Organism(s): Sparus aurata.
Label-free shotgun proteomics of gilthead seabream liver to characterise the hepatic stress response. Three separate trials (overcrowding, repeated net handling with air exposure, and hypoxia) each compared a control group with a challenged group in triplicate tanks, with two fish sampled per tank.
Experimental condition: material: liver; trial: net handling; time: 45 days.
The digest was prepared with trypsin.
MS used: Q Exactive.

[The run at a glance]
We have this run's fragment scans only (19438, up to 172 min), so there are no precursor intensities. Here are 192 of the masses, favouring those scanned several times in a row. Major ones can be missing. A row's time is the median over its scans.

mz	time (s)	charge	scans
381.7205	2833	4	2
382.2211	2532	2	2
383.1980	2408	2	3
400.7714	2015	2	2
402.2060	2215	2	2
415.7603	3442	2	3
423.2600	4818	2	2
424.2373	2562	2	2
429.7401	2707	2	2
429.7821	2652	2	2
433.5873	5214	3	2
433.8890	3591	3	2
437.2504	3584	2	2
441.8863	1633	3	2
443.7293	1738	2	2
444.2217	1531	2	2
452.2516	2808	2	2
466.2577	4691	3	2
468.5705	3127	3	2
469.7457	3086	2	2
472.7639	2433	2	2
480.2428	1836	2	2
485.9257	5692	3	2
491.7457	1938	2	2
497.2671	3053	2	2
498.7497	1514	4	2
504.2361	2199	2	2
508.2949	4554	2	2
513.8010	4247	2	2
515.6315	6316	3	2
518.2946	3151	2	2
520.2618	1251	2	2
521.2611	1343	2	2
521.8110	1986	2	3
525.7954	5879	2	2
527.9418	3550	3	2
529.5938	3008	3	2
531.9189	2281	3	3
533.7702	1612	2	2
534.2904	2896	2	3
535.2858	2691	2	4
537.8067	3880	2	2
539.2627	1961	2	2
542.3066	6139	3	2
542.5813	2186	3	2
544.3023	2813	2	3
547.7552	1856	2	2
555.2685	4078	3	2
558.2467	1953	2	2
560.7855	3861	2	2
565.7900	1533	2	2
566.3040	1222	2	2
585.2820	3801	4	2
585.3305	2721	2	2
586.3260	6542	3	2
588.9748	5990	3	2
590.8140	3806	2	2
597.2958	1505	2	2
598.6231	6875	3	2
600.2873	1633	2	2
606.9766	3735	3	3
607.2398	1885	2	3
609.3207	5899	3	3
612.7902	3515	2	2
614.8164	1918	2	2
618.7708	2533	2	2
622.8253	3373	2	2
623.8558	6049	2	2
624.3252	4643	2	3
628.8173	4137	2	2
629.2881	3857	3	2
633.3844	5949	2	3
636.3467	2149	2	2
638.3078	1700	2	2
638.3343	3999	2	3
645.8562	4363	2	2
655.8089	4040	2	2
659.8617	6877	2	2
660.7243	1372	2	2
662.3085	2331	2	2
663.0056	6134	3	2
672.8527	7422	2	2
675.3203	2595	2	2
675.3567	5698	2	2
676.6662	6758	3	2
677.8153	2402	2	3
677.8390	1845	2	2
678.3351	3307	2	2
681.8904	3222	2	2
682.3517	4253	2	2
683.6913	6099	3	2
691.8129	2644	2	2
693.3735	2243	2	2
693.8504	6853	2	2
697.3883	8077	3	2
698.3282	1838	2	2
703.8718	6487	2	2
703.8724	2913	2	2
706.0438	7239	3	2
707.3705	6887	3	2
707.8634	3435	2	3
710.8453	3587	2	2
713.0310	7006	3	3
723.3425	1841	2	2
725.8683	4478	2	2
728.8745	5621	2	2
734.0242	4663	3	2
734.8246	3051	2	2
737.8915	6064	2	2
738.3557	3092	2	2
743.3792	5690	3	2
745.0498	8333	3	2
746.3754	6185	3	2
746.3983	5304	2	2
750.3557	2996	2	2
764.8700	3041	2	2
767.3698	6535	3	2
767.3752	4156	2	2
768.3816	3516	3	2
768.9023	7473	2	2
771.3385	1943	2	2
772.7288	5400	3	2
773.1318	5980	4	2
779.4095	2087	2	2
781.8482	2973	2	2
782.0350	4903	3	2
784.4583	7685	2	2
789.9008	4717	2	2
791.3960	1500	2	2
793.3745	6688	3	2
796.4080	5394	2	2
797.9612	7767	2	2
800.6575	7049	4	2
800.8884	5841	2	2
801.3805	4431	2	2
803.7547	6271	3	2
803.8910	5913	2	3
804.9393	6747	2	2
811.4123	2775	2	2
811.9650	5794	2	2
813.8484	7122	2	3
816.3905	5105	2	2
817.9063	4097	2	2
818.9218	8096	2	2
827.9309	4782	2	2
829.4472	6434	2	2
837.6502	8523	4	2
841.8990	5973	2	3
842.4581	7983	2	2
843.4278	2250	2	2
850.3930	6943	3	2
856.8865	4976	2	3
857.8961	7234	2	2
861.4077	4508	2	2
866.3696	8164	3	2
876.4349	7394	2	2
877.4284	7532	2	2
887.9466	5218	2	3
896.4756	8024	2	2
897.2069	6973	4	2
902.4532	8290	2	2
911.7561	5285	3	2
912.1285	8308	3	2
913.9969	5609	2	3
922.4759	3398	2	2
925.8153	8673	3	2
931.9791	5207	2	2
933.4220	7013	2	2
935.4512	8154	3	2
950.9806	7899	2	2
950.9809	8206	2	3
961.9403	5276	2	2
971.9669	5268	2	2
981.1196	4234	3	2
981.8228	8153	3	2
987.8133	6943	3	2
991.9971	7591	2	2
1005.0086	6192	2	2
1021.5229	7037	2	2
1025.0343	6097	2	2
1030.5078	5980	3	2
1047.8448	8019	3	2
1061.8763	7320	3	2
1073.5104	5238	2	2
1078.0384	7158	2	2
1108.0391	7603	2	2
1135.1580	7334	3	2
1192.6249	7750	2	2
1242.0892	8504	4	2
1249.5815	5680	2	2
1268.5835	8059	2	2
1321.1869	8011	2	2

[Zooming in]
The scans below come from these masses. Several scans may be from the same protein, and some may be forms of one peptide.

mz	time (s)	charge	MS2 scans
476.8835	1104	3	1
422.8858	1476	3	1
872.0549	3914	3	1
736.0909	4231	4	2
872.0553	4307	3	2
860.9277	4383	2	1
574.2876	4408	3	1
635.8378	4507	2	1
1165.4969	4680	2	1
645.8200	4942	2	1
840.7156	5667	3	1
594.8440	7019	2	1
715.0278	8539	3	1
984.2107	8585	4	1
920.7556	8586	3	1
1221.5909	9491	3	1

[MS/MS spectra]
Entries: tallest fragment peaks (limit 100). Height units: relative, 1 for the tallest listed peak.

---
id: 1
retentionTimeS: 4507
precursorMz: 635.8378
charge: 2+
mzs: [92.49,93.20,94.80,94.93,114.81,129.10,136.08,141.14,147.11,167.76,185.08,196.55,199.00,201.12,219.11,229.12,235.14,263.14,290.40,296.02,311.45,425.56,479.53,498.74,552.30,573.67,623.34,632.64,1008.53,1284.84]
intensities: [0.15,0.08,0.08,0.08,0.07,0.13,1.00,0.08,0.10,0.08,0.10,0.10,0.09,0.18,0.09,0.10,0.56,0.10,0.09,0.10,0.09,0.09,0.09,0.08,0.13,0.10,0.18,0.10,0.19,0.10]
Ion assignments: y1 147.11 | y4 552.30 | y5 623.34 | y10 1008.53 | b2 263.14 | y1-H2O 129.10 | a2 235.14 | imm. Y 136.08
Peptide matches: {"VYGSGALALYEK": "probable, 90%"}

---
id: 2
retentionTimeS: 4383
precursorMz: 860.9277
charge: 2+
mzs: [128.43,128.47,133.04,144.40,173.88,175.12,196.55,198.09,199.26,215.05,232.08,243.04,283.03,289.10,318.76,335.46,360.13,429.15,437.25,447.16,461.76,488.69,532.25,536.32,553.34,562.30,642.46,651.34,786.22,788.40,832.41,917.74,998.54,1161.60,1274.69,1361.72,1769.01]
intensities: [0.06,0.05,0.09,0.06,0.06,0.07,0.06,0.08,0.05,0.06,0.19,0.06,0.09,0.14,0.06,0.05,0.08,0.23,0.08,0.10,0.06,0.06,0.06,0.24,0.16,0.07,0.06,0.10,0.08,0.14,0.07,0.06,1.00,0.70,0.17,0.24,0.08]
Ion assignments: y1 175.12 | y3 437.25 | y4 536.32 | y5 651.34 | y6 788.40 | y8 998.54 | y9 1161.60 | y10 1274.69 | y11 1361.72 | b2 232.08 | b3 360.13 | b4 447.16 | b4-H2O 429.15 | int(C(cam)Q) 289.10 | int(PLHDV) 562.30 | imm. C(cam) 133.04
Peptide matches: {"AC(cam)QSIYPLHDVYVR": "secure, 99%"}

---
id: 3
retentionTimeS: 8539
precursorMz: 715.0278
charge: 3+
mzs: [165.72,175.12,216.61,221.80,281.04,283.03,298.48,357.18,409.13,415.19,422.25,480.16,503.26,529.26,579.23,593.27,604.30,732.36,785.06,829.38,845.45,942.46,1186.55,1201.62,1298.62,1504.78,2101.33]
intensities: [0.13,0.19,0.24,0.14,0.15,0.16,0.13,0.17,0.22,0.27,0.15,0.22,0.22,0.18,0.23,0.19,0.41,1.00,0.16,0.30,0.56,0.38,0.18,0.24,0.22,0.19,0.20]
Ion assignments: y1 175.12 | y3++ 216.61 | y4 503.26 | y5 604.30 | y6 732.36 | y7 845.45 | y10 1201.62 | b3 409.13 | b4 480.16 | b5 579.23 | b7 829.38 | b7++ 415.19 | b8 942.46 | b10++ 593.27 | b11 1298.62 | int(INE) 357.18
Peptide matches: {"C(cam)Q(-nh3)HAVHLINELIQTAQER": "favoured, 75%"}

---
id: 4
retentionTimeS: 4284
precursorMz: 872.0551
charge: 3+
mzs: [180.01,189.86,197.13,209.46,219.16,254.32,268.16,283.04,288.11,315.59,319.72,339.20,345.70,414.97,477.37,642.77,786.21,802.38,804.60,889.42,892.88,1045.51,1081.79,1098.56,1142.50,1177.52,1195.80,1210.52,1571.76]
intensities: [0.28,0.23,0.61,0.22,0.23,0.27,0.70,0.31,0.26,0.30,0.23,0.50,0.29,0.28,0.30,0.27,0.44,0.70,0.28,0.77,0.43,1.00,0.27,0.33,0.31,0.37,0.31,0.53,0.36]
Ion assignments: y7 802.38 | y8 889.42 | y10 1045.51 | y17++ 892.88 | b2 197.13 | b3 268.16 | b4 339.20
Peptide matches: {"PVAASMC(cam)IGPEGDM(ox)HGVSPAEC(cam)AVR": "favoured, 70%", "PVAASMC(cam)IGP(ox)EGDMHGVSPAEC(cam)AVR": "outside chance, 15%"}
The doubt is over which residue is modified.

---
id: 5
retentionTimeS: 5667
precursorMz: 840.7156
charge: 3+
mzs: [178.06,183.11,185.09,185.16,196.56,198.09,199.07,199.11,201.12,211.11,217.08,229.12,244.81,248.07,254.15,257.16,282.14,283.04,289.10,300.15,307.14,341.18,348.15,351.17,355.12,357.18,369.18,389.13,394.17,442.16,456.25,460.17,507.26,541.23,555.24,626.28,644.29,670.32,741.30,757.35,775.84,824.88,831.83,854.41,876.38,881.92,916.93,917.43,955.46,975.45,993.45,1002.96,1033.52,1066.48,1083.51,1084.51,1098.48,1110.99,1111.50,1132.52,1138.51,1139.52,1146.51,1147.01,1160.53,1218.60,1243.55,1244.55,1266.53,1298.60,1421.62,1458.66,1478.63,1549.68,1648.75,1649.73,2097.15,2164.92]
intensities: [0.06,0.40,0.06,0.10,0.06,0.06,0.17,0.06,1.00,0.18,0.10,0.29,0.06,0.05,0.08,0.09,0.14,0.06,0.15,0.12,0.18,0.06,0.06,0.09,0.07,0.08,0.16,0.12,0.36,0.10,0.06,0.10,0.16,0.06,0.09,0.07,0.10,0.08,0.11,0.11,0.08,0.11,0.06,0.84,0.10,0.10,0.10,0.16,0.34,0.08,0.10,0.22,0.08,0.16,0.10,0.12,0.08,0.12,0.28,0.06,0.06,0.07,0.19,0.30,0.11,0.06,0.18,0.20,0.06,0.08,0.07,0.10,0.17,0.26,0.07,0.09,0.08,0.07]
Ion assignments: nothing assigned
Peptide matches: not identified

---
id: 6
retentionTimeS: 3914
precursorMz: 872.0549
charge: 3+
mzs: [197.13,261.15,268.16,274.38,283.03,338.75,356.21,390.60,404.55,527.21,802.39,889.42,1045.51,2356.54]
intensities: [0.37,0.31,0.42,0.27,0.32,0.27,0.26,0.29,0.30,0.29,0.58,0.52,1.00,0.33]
Ion assignments: y7 802.39 | y8 889.42 | y10 1045.51 | b2 197.13 | b3 268.16
Peptide matches: {"PVAASM(ox)C(cam)IGPEGDMHGVSPAEC(cam)AVR": "outside chance, 30%", "PVAASMC(cam)IGPEGDM(ox)HGVSPAEC(cam)AVR": "outside chance, 25%", "PVAASMC(cam)IGP(ox)EGDMHGVSPAEC(cam)AVR": "outside chance, 5%"}
The doubt is over which residue is modified.

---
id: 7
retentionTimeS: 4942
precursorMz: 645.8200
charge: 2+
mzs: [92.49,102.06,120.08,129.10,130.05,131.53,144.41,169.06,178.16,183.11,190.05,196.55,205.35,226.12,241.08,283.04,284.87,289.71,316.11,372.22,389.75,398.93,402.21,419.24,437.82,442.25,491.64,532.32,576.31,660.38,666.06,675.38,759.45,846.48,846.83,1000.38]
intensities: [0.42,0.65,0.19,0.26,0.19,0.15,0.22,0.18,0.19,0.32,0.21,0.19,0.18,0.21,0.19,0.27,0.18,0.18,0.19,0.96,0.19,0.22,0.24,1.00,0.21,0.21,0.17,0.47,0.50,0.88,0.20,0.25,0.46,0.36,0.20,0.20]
Ion assignments: y3 419.24 | y4 532.32 | y5 660.38 | y6 759.45 | y7 846.48 | b3 316.11 | y3-NH3 402.21 | b2-H2O 169.06 | a1 102.06 | imm. F 120.08
Peptide matches: {"EGEESVQLPFR": "secure, 99%"}

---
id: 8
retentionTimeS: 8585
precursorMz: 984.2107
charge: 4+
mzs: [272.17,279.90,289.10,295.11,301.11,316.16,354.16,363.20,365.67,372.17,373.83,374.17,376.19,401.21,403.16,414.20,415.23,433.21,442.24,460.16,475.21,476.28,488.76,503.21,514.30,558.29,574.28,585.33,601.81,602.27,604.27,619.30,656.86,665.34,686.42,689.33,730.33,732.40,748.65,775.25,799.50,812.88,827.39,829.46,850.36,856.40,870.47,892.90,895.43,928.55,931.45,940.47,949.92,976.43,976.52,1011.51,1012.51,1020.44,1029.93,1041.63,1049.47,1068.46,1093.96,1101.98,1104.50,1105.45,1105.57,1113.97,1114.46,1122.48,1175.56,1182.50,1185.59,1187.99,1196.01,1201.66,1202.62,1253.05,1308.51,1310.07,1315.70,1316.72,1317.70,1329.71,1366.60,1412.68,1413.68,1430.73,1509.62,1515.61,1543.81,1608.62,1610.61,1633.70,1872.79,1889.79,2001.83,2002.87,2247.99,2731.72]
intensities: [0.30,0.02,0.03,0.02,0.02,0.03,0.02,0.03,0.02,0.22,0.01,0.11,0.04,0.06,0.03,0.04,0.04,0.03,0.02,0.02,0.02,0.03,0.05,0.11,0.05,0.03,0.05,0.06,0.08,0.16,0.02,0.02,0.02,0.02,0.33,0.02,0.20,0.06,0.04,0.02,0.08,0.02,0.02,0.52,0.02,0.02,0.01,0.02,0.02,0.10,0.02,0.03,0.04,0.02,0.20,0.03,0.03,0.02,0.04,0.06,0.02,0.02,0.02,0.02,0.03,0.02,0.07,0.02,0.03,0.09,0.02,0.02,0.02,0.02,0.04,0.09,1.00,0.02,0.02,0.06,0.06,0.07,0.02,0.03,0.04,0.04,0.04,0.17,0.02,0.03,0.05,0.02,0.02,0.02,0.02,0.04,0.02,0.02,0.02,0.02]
Ion assignments: y2 272.17 | y3 401.21 | y4 514.30 | y5 585.33 | y6 732.40 | y7 829.46 | y7++ 415.23 | y8 976.52 | y8++ 488.76 | y9 1105.57 | y10 1202.62 | y10++ 601.81 | y11 1315.70 | y12 1430.73 | y13 1543.81 | b3 372.17 | b4 503.21 | b5 602.27 | b6 730.33 | b6++ 365.67 | b7 827.39 | b7++ 414.20 | b8 940.47 | b9 1011.51 | b12 1412.68 | b14++ 812.88 | b15++ 892.90 | b16++ 949.92 | b17++ 1029.93 | b18++ 1093.96 | b19++ 1122.48 | b19+++ 748.65 | b20++ 1196.01 | b22++ 1310.07 | b23++ 1366.60 | y10-NH3 1185.59 | y21-NH3++ 1253.05 | b3-H2O 354.16 | a4 475.21 | a5 574.28 | int(C(cam)Q) 289.10 | int(YM) 295.11 | int(PFA) 316.16 | int(PEF) 374.17 | int(FID) 376.19 | int(GFID) 433.21 | int(NC(cam)QG) 460.16 | int(PFALE) 558.29 | int(PEFPFA) 689.33 | int(PDC(cam)NC(cam)Q) 775.25 | b9 M+1 1012.51 | y11 M+1 1316.72 | b12 M+1 1413.68
Peptide matches: {"AHYMVQPLAYHTPDC(cam)NC(cam)QGFIDLPEFPFALEPR": "secure, 99%"}

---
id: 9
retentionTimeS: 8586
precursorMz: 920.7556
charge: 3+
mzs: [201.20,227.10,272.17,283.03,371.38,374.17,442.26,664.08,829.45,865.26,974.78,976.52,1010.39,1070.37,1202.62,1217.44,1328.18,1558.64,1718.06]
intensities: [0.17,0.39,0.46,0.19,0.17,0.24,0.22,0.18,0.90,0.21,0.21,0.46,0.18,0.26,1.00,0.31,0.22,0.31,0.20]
Relative to scan 8, the neutral mass is about 1173.57 Da lighter. The peaks in common include scan 8's y2, y7, y8 and y10.
Ion assignments: y2 272.17 | y7 829.45 | y8 976.52 | y10 1202.62 | b9 1070.37 | b10 1217.44 | b13 1558.64 | int(PE) 227.10 | int(PEF) 374.17
Peptide matches: {"HTPDC(cam)NC(cam)QGFIDLPEFPFALEPR": "probable, 90%"}

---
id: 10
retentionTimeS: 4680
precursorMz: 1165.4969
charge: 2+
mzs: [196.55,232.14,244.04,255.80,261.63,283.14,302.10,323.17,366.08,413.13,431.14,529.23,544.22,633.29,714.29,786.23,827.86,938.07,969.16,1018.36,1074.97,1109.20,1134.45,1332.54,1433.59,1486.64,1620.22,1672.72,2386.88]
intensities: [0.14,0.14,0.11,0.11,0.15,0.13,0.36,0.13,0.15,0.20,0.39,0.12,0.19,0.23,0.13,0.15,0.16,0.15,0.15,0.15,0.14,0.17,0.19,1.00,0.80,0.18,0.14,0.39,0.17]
Ion assignments: y2 232.14 | y6 633.29 | y10 1134.45 | y12 1332.54 | y13 1433.59 | y16 1672.72 | b4 431.14 | b5 544.22 | y16-H2O++ 827.86 | b4-H2O 413.13 | int(NPA) 283.14 | int(ADD) 302.10
Peptide matches: {"(ac)-SADDLNPAATPTPC(cam)EDTQGDGR": "probable, 90%"}

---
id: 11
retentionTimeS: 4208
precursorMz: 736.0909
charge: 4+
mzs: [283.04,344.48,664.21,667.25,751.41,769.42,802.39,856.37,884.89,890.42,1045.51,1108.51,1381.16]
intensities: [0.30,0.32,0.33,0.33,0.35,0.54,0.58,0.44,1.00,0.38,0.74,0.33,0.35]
Ion assignments: y7 802.39 | y10 1045.51 | y16++ 856.37 | y17++ 884.89 | b9 769.42 | b9-H2O 751.41 | int(PEGDMH) 667.25
Peptide matches: {"TGGKPVAASMC(cam)IGPEGDMHGVSPAEC(cam)AVR": "uncertain, 60%"}

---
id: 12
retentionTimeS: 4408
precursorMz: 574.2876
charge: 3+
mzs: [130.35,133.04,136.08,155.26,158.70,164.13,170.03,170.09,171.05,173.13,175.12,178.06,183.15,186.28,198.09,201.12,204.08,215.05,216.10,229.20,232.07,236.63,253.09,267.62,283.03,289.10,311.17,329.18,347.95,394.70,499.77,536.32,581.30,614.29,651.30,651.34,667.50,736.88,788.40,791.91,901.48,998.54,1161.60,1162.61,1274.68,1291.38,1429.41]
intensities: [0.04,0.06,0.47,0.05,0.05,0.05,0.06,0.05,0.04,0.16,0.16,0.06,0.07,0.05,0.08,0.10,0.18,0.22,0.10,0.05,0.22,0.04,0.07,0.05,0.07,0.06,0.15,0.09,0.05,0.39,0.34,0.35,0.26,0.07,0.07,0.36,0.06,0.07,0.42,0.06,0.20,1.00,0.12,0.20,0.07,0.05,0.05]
Same neutral mass as scan 2, at another charge and at about the same time. Shared peaks include scan 2's b2, y1, y4, y5, y6, y8, y9 and y10.
Ion assignments: y1 175.12 | y4 536.32 | y5 651.34 | y6 788.40 | y6++ 394.70 | y7 901.48 | y8 998.54 | y8++ 499.77 | y9 1161.60 | y9++ 581.30 | y10 1274.68 | b2 232.07 | y12-NH3++ 736.88 | a2 204.08 | int(SI-CO) 173.13 | int(QS-H2O) 198.09 | int(SI) 201.12 | int(QS) 216.10 | int(HD) 253.09 | int(C(cam)Q) 289.10 | int(QSI-H2O) 311.17 | int(QSI) 329.18 | imm. C(cam) 133.04 | imm. Y 136.08
Peptide matches: {"AC(cam)QSIYPLHDVYVR": "secure, 99%"}

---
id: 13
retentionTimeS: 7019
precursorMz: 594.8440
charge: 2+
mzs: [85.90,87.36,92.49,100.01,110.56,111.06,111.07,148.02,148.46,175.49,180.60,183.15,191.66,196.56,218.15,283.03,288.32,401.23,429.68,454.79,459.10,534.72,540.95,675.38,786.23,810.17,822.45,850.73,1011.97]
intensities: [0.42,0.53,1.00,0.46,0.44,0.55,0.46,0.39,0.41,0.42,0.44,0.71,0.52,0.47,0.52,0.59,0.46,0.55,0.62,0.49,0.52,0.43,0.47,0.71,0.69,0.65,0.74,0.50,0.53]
Ion assignments: y2 218.15 | y6 675.38 | y7 822.45
Peptide matches: {"VGPLFAC(cam)LIAK": "probable, 90%"}

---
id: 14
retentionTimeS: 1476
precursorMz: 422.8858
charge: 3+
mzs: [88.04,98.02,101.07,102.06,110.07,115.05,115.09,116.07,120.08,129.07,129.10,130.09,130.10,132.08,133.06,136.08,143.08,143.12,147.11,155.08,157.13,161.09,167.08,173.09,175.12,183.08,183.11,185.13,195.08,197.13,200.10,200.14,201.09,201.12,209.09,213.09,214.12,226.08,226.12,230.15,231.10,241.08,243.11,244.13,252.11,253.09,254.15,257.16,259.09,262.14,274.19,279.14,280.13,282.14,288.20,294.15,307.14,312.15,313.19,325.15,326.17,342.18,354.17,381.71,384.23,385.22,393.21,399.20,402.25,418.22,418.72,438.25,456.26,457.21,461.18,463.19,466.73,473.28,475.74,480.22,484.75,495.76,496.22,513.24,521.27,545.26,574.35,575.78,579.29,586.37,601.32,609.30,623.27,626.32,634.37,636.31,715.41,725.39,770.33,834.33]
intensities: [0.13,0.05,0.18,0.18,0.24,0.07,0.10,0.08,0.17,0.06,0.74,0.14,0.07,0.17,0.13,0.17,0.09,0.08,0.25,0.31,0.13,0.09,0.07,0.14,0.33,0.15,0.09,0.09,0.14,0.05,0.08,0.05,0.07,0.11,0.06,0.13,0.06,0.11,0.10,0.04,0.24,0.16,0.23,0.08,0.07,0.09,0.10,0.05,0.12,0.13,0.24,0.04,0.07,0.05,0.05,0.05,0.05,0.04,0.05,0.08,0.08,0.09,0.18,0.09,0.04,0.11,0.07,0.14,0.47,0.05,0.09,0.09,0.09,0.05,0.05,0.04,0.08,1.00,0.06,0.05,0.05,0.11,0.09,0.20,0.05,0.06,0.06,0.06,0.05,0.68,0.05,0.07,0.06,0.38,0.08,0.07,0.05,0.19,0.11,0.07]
Ion assignments: y1 147.11 | y2 262.14 | y3 399.20 | y3++ 200.10 | y4 513.24 | y5 626.32 | y6 725.39 | b2 201.09 | y1-H2O 129.10 | y1-NH3 130.09 | y2-H2O 244.13 | y4-NH3 496.22 | y5-NH3 609.30 | y7-H2O++ 418.22 | y7-NH3++ 418.72 | y8-NH3++ 475.74 | b2-H2O 183.08 | b3-H2O 282.14 | a1 102.06 | a2 173.09 | int(VNQ) 342.18 | int(LNHD) 480.22 | imm. D 88.04 | imm. Q 101.07 | imm. H 110.07
Peptide matches: {"EAVNQVLNHDK": "secure, 99%"}
Likely co-fragmented peptide: EELAQVR, charge 2, m/z 422.73; its peaks: y1 175.12 | b2 259.09 | y2 274.19 | y3 402.25 | y4 473.28 | y5 586.37 | y6 715.41

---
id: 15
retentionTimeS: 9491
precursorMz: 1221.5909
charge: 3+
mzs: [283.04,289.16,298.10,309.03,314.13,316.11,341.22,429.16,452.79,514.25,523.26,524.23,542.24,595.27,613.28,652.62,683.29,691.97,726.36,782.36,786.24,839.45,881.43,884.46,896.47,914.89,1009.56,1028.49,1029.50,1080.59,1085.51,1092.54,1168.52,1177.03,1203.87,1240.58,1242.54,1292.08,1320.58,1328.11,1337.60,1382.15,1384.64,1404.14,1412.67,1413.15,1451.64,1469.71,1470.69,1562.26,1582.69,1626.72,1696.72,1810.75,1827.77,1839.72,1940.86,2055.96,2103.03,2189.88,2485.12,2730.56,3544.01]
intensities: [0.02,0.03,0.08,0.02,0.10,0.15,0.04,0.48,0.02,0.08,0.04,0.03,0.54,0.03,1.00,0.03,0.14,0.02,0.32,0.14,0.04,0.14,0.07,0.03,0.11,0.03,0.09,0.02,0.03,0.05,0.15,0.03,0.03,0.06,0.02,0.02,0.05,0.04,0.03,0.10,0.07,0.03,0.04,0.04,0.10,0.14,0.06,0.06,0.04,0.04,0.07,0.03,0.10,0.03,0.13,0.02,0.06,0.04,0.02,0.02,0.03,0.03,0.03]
Ion assignments: nothing assigned
Peptide matches: unassigned

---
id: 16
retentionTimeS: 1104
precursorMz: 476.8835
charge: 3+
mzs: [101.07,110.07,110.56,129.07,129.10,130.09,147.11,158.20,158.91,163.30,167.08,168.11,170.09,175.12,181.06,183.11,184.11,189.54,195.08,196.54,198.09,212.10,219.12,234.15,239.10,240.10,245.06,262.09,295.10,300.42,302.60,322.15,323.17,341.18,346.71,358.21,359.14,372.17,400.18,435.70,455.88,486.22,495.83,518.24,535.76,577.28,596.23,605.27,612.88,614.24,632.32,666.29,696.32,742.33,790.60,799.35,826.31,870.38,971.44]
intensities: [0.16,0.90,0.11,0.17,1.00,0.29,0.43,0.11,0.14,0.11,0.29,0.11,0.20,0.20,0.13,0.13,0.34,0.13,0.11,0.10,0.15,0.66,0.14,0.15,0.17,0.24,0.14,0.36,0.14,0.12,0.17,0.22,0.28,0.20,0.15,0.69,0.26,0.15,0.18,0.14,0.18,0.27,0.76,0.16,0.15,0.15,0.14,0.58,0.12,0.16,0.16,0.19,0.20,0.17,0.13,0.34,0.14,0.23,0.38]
Ion assignments: y1 147.11 | y3 358.21 | y4 518.24 | y5 605.27 | y6 742.33 | y7 799.35 | y7++ 400.18 | y8 870.38 | y8++ 435.70 | y9 971.44 | y9++ 486.22 | y10++ 535.76 | y12++ 666.29 | b2 212.10 | b3 359.14 | y1-H2O 129.10 | y1-NH3 130.09 | y3-NH3 341.18 | b2-NH3 195.08 | a2 184.11 | int(AG-CO) 101.07 | int(AG) 129.07 | int(NM(ox)) 262.09 | imm. H 110.07
Peptide matches: {"PNM(ox)VTAGHSC(cam)PNK": "secure, 99%"}

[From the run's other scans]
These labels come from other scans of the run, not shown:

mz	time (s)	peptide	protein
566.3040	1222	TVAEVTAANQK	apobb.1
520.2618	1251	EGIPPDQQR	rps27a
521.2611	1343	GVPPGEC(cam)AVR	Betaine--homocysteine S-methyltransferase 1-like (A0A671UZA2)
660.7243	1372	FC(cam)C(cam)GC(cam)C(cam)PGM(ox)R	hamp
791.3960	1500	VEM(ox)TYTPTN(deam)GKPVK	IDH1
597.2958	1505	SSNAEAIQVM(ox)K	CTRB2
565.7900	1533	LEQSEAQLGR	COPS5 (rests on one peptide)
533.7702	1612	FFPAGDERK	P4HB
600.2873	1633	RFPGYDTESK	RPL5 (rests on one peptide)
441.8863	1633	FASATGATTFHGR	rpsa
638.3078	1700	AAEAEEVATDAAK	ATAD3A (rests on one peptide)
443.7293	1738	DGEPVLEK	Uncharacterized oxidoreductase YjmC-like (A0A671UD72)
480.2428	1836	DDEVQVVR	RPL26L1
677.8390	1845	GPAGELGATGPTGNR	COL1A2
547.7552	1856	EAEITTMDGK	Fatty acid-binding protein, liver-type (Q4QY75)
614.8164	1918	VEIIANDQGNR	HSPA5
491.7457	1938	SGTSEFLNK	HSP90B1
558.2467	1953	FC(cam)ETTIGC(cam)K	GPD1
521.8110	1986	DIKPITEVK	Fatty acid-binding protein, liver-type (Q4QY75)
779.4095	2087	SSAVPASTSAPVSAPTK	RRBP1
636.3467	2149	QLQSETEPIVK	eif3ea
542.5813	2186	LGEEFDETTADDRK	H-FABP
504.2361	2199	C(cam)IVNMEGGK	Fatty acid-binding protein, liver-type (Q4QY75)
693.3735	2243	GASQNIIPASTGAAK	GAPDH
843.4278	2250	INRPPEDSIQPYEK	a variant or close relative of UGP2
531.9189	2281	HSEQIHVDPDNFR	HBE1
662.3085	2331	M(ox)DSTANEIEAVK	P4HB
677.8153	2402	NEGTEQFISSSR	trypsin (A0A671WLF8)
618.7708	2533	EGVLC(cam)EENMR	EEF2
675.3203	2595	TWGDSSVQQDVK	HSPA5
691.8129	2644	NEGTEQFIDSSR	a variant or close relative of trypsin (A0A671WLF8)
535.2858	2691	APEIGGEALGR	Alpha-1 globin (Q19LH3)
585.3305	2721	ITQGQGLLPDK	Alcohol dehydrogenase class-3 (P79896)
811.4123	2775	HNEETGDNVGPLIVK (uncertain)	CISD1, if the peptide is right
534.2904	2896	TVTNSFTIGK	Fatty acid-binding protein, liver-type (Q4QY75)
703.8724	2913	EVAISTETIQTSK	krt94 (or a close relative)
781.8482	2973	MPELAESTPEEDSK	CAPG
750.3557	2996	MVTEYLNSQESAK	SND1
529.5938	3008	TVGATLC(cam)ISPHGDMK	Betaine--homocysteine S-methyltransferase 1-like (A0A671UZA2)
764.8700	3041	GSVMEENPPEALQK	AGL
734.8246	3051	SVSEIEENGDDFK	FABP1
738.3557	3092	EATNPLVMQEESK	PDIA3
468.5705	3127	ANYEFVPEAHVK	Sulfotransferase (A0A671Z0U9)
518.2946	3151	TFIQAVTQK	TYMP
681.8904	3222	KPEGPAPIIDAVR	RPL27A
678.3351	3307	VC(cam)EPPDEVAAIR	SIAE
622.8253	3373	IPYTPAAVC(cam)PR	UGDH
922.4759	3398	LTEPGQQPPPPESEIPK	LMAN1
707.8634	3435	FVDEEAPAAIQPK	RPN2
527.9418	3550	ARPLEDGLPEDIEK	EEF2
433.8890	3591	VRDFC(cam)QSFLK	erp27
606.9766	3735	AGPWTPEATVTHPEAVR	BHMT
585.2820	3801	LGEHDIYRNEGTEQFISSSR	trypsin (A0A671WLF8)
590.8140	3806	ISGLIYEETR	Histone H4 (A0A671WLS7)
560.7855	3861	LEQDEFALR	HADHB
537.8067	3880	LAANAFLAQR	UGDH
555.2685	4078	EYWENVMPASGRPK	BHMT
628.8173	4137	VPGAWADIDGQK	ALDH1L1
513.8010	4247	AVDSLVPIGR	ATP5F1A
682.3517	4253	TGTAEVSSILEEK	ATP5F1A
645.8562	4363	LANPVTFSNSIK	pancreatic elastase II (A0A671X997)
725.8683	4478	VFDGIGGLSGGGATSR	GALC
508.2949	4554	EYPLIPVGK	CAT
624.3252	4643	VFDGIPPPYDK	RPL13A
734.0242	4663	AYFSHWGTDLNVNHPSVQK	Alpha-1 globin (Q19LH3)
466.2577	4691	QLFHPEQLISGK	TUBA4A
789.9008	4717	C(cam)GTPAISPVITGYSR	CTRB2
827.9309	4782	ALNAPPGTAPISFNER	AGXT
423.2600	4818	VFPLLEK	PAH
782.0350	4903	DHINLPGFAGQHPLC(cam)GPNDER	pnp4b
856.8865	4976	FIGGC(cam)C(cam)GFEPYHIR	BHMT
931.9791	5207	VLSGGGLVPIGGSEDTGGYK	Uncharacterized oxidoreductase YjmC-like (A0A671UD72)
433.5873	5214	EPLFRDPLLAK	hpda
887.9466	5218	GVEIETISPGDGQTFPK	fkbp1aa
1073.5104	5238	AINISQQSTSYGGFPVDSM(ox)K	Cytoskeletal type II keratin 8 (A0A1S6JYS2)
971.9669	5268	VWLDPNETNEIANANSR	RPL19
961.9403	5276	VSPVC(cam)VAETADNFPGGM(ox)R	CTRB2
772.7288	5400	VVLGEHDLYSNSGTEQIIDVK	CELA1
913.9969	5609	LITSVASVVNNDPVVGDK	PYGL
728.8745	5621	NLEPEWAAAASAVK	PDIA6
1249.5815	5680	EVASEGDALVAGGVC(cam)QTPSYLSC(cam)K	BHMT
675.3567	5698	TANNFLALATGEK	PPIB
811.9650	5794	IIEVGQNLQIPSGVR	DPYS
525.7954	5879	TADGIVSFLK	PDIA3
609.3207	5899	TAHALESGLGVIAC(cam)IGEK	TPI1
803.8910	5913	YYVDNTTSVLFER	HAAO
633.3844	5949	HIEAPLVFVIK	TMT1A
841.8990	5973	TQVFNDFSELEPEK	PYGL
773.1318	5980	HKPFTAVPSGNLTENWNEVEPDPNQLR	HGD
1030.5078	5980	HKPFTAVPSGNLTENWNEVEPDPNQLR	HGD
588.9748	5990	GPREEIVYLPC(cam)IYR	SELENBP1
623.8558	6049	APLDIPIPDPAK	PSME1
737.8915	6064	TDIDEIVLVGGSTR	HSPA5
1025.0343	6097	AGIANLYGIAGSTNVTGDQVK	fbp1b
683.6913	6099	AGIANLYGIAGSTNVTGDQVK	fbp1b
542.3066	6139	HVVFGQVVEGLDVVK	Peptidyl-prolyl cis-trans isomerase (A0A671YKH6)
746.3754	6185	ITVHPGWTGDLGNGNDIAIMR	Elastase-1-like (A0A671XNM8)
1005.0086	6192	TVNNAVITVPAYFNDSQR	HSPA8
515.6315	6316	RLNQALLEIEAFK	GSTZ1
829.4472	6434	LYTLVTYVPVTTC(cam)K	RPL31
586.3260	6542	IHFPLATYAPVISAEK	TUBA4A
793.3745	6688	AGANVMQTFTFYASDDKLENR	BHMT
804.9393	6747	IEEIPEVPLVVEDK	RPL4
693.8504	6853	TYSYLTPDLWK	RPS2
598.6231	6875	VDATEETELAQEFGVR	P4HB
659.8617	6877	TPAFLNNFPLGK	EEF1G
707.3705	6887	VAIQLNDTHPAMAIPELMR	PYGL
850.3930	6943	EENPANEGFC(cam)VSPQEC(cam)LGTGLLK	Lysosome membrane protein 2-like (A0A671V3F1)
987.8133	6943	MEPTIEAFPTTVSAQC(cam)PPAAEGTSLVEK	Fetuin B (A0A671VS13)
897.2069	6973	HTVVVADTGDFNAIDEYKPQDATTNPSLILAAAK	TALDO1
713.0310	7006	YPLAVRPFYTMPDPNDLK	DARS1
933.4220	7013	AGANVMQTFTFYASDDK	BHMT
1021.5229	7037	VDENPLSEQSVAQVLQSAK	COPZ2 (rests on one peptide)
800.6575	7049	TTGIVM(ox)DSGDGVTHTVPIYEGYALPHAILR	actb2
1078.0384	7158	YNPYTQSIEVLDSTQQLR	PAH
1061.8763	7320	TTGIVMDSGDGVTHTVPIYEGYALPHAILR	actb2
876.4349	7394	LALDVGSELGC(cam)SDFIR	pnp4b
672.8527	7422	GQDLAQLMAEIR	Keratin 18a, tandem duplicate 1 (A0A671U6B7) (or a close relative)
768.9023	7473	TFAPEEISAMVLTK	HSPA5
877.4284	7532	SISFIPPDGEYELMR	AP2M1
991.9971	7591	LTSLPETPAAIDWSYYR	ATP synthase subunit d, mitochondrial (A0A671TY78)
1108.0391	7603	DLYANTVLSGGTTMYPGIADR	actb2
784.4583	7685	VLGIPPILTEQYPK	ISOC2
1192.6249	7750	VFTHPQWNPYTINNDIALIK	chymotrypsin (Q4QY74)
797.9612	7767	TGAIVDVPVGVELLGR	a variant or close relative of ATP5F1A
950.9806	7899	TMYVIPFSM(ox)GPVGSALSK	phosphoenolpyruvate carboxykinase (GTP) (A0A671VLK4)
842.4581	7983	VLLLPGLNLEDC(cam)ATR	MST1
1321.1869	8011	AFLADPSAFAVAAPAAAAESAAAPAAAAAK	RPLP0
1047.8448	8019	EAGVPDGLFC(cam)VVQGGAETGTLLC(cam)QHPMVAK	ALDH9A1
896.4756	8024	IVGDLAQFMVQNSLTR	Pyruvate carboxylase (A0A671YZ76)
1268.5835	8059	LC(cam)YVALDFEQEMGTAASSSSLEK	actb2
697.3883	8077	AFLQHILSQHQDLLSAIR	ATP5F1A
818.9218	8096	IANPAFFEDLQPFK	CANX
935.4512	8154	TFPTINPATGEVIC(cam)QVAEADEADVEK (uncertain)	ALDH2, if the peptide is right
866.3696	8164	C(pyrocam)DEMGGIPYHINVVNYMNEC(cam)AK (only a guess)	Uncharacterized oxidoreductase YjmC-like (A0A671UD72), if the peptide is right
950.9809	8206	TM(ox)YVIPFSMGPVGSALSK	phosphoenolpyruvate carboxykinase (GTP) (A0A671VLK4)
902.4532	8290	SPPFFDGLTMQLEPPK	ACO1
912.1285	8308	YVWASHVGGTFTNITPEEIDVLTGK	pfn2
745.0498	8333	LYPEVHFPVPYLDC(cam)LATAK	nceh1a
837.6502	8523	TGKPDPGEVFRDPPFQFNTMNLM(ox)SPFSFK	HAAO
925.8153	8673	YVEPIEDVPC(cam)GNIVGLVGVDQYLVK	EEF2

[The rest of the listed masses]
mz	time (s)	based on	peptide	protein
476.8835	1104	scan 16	PNM(ox)VTAGHSC(cam)PNK	ALDOC
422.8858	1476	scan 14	EAVNQVLNHDK	Receptor expression-enhancing protein (A0A671VCX6)
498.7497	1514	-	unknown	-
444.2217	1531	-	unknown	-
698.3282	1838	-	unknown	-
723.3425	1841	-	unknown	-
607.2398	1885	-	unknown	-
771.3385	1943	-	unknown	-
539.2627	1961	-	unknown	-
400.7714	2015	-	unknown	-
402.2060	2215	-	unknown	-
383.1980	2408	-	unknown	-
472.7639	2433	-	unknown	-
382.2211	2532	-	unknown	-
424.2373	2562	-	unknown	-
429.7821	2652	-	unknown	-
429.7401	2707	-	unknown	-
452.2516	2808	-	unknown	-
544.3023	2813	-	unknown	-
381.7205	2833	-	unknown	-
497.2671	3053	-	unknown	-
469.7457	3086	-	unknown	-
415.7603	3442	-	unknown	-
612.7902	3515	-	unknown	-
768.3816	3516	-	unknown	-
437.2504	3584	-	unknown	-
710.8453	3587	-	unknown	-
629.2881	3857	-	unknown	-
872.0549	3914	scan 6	PVAASM(ox)C(cam)IGPEGDMHGVSPAEC(cam)AVR (only a guess)	BHMT, if the peptide is right
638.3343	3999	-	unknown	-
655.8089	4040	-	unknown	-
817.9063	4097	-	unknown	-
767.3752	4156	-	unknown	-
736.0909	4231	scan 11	TGGKPVAASMC(cam)IGPEGDMHGVSPAEC(cam)AVR (uncertain)	BHMT, if the peptide is right
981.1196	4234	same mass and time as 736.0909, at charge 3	TGGKPVAASMC(cam)IGPEGDMHGVSPAEC(cam)AVR (uncertain)	BHMT, if the peptide is right
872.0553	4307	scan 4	PVAASMC(cam)IGPEGDM(ox)HGVSPAEC(cam)AVR (site uncertain)	BHMT
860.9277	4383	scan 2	AC(cam)QSIYPLHDVYVR	RPS3A
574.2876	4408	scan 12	AC(cam)QSIYPLHDVYVR	RPS3A
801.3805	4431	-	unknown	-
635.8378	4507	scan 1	VYGSGALALYEK	ATP5F1C
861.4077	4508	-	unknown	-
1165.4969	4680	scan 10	(ac)-SADDLNPAATPTPC(cam)EDTQGDGR	PAFAH1B3
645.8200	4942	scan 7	EGEESVQLPFR	a variant or close relative of Ig-like domain-containing protein (A0A671V6C9)
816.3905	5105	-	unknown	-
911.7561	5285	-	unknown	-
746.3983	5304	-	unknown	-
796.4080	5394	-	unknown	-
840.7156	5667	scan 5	unknown	-
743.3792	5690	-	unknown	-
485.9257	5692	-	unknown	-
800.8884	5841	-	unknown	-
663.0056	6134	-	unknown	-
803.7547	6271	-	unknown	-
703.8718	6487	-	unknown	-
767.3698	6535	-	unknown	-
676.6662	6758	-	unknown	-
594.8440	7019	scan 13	VGPLFAC(cam)LIAK	mpx
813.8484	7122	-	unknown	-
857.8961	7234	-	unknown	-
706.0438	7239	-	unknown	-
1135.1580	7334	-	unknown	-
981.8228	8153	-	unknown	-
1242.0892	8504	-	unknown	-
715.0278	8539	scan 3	C(cam)Q(-nh3)HAVHLINELIQTAQER (uncertain)	Far upstream element-binding protein 3-like (A0A671TP45), if the peptide is right
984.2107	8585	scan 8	AHYMVQPLAYHTPDC(cam)NC(cam)QGFIDLPEFPFALEPR	BHMT
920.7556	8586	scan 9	HTPDC(cam)NC(cam)QGFIDLPEFPFALEPR	BHMT
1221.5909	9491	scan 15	unknown	-

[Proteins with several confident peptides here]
- Scans 4, 8 and 9: 3 peptides of Betaine homocysteine methyltransferase (BHMT, Q1KMD2). These scans cover residues 173-197 and 235-267 of its 401 residues. Scans 6 and 11 may belong here too.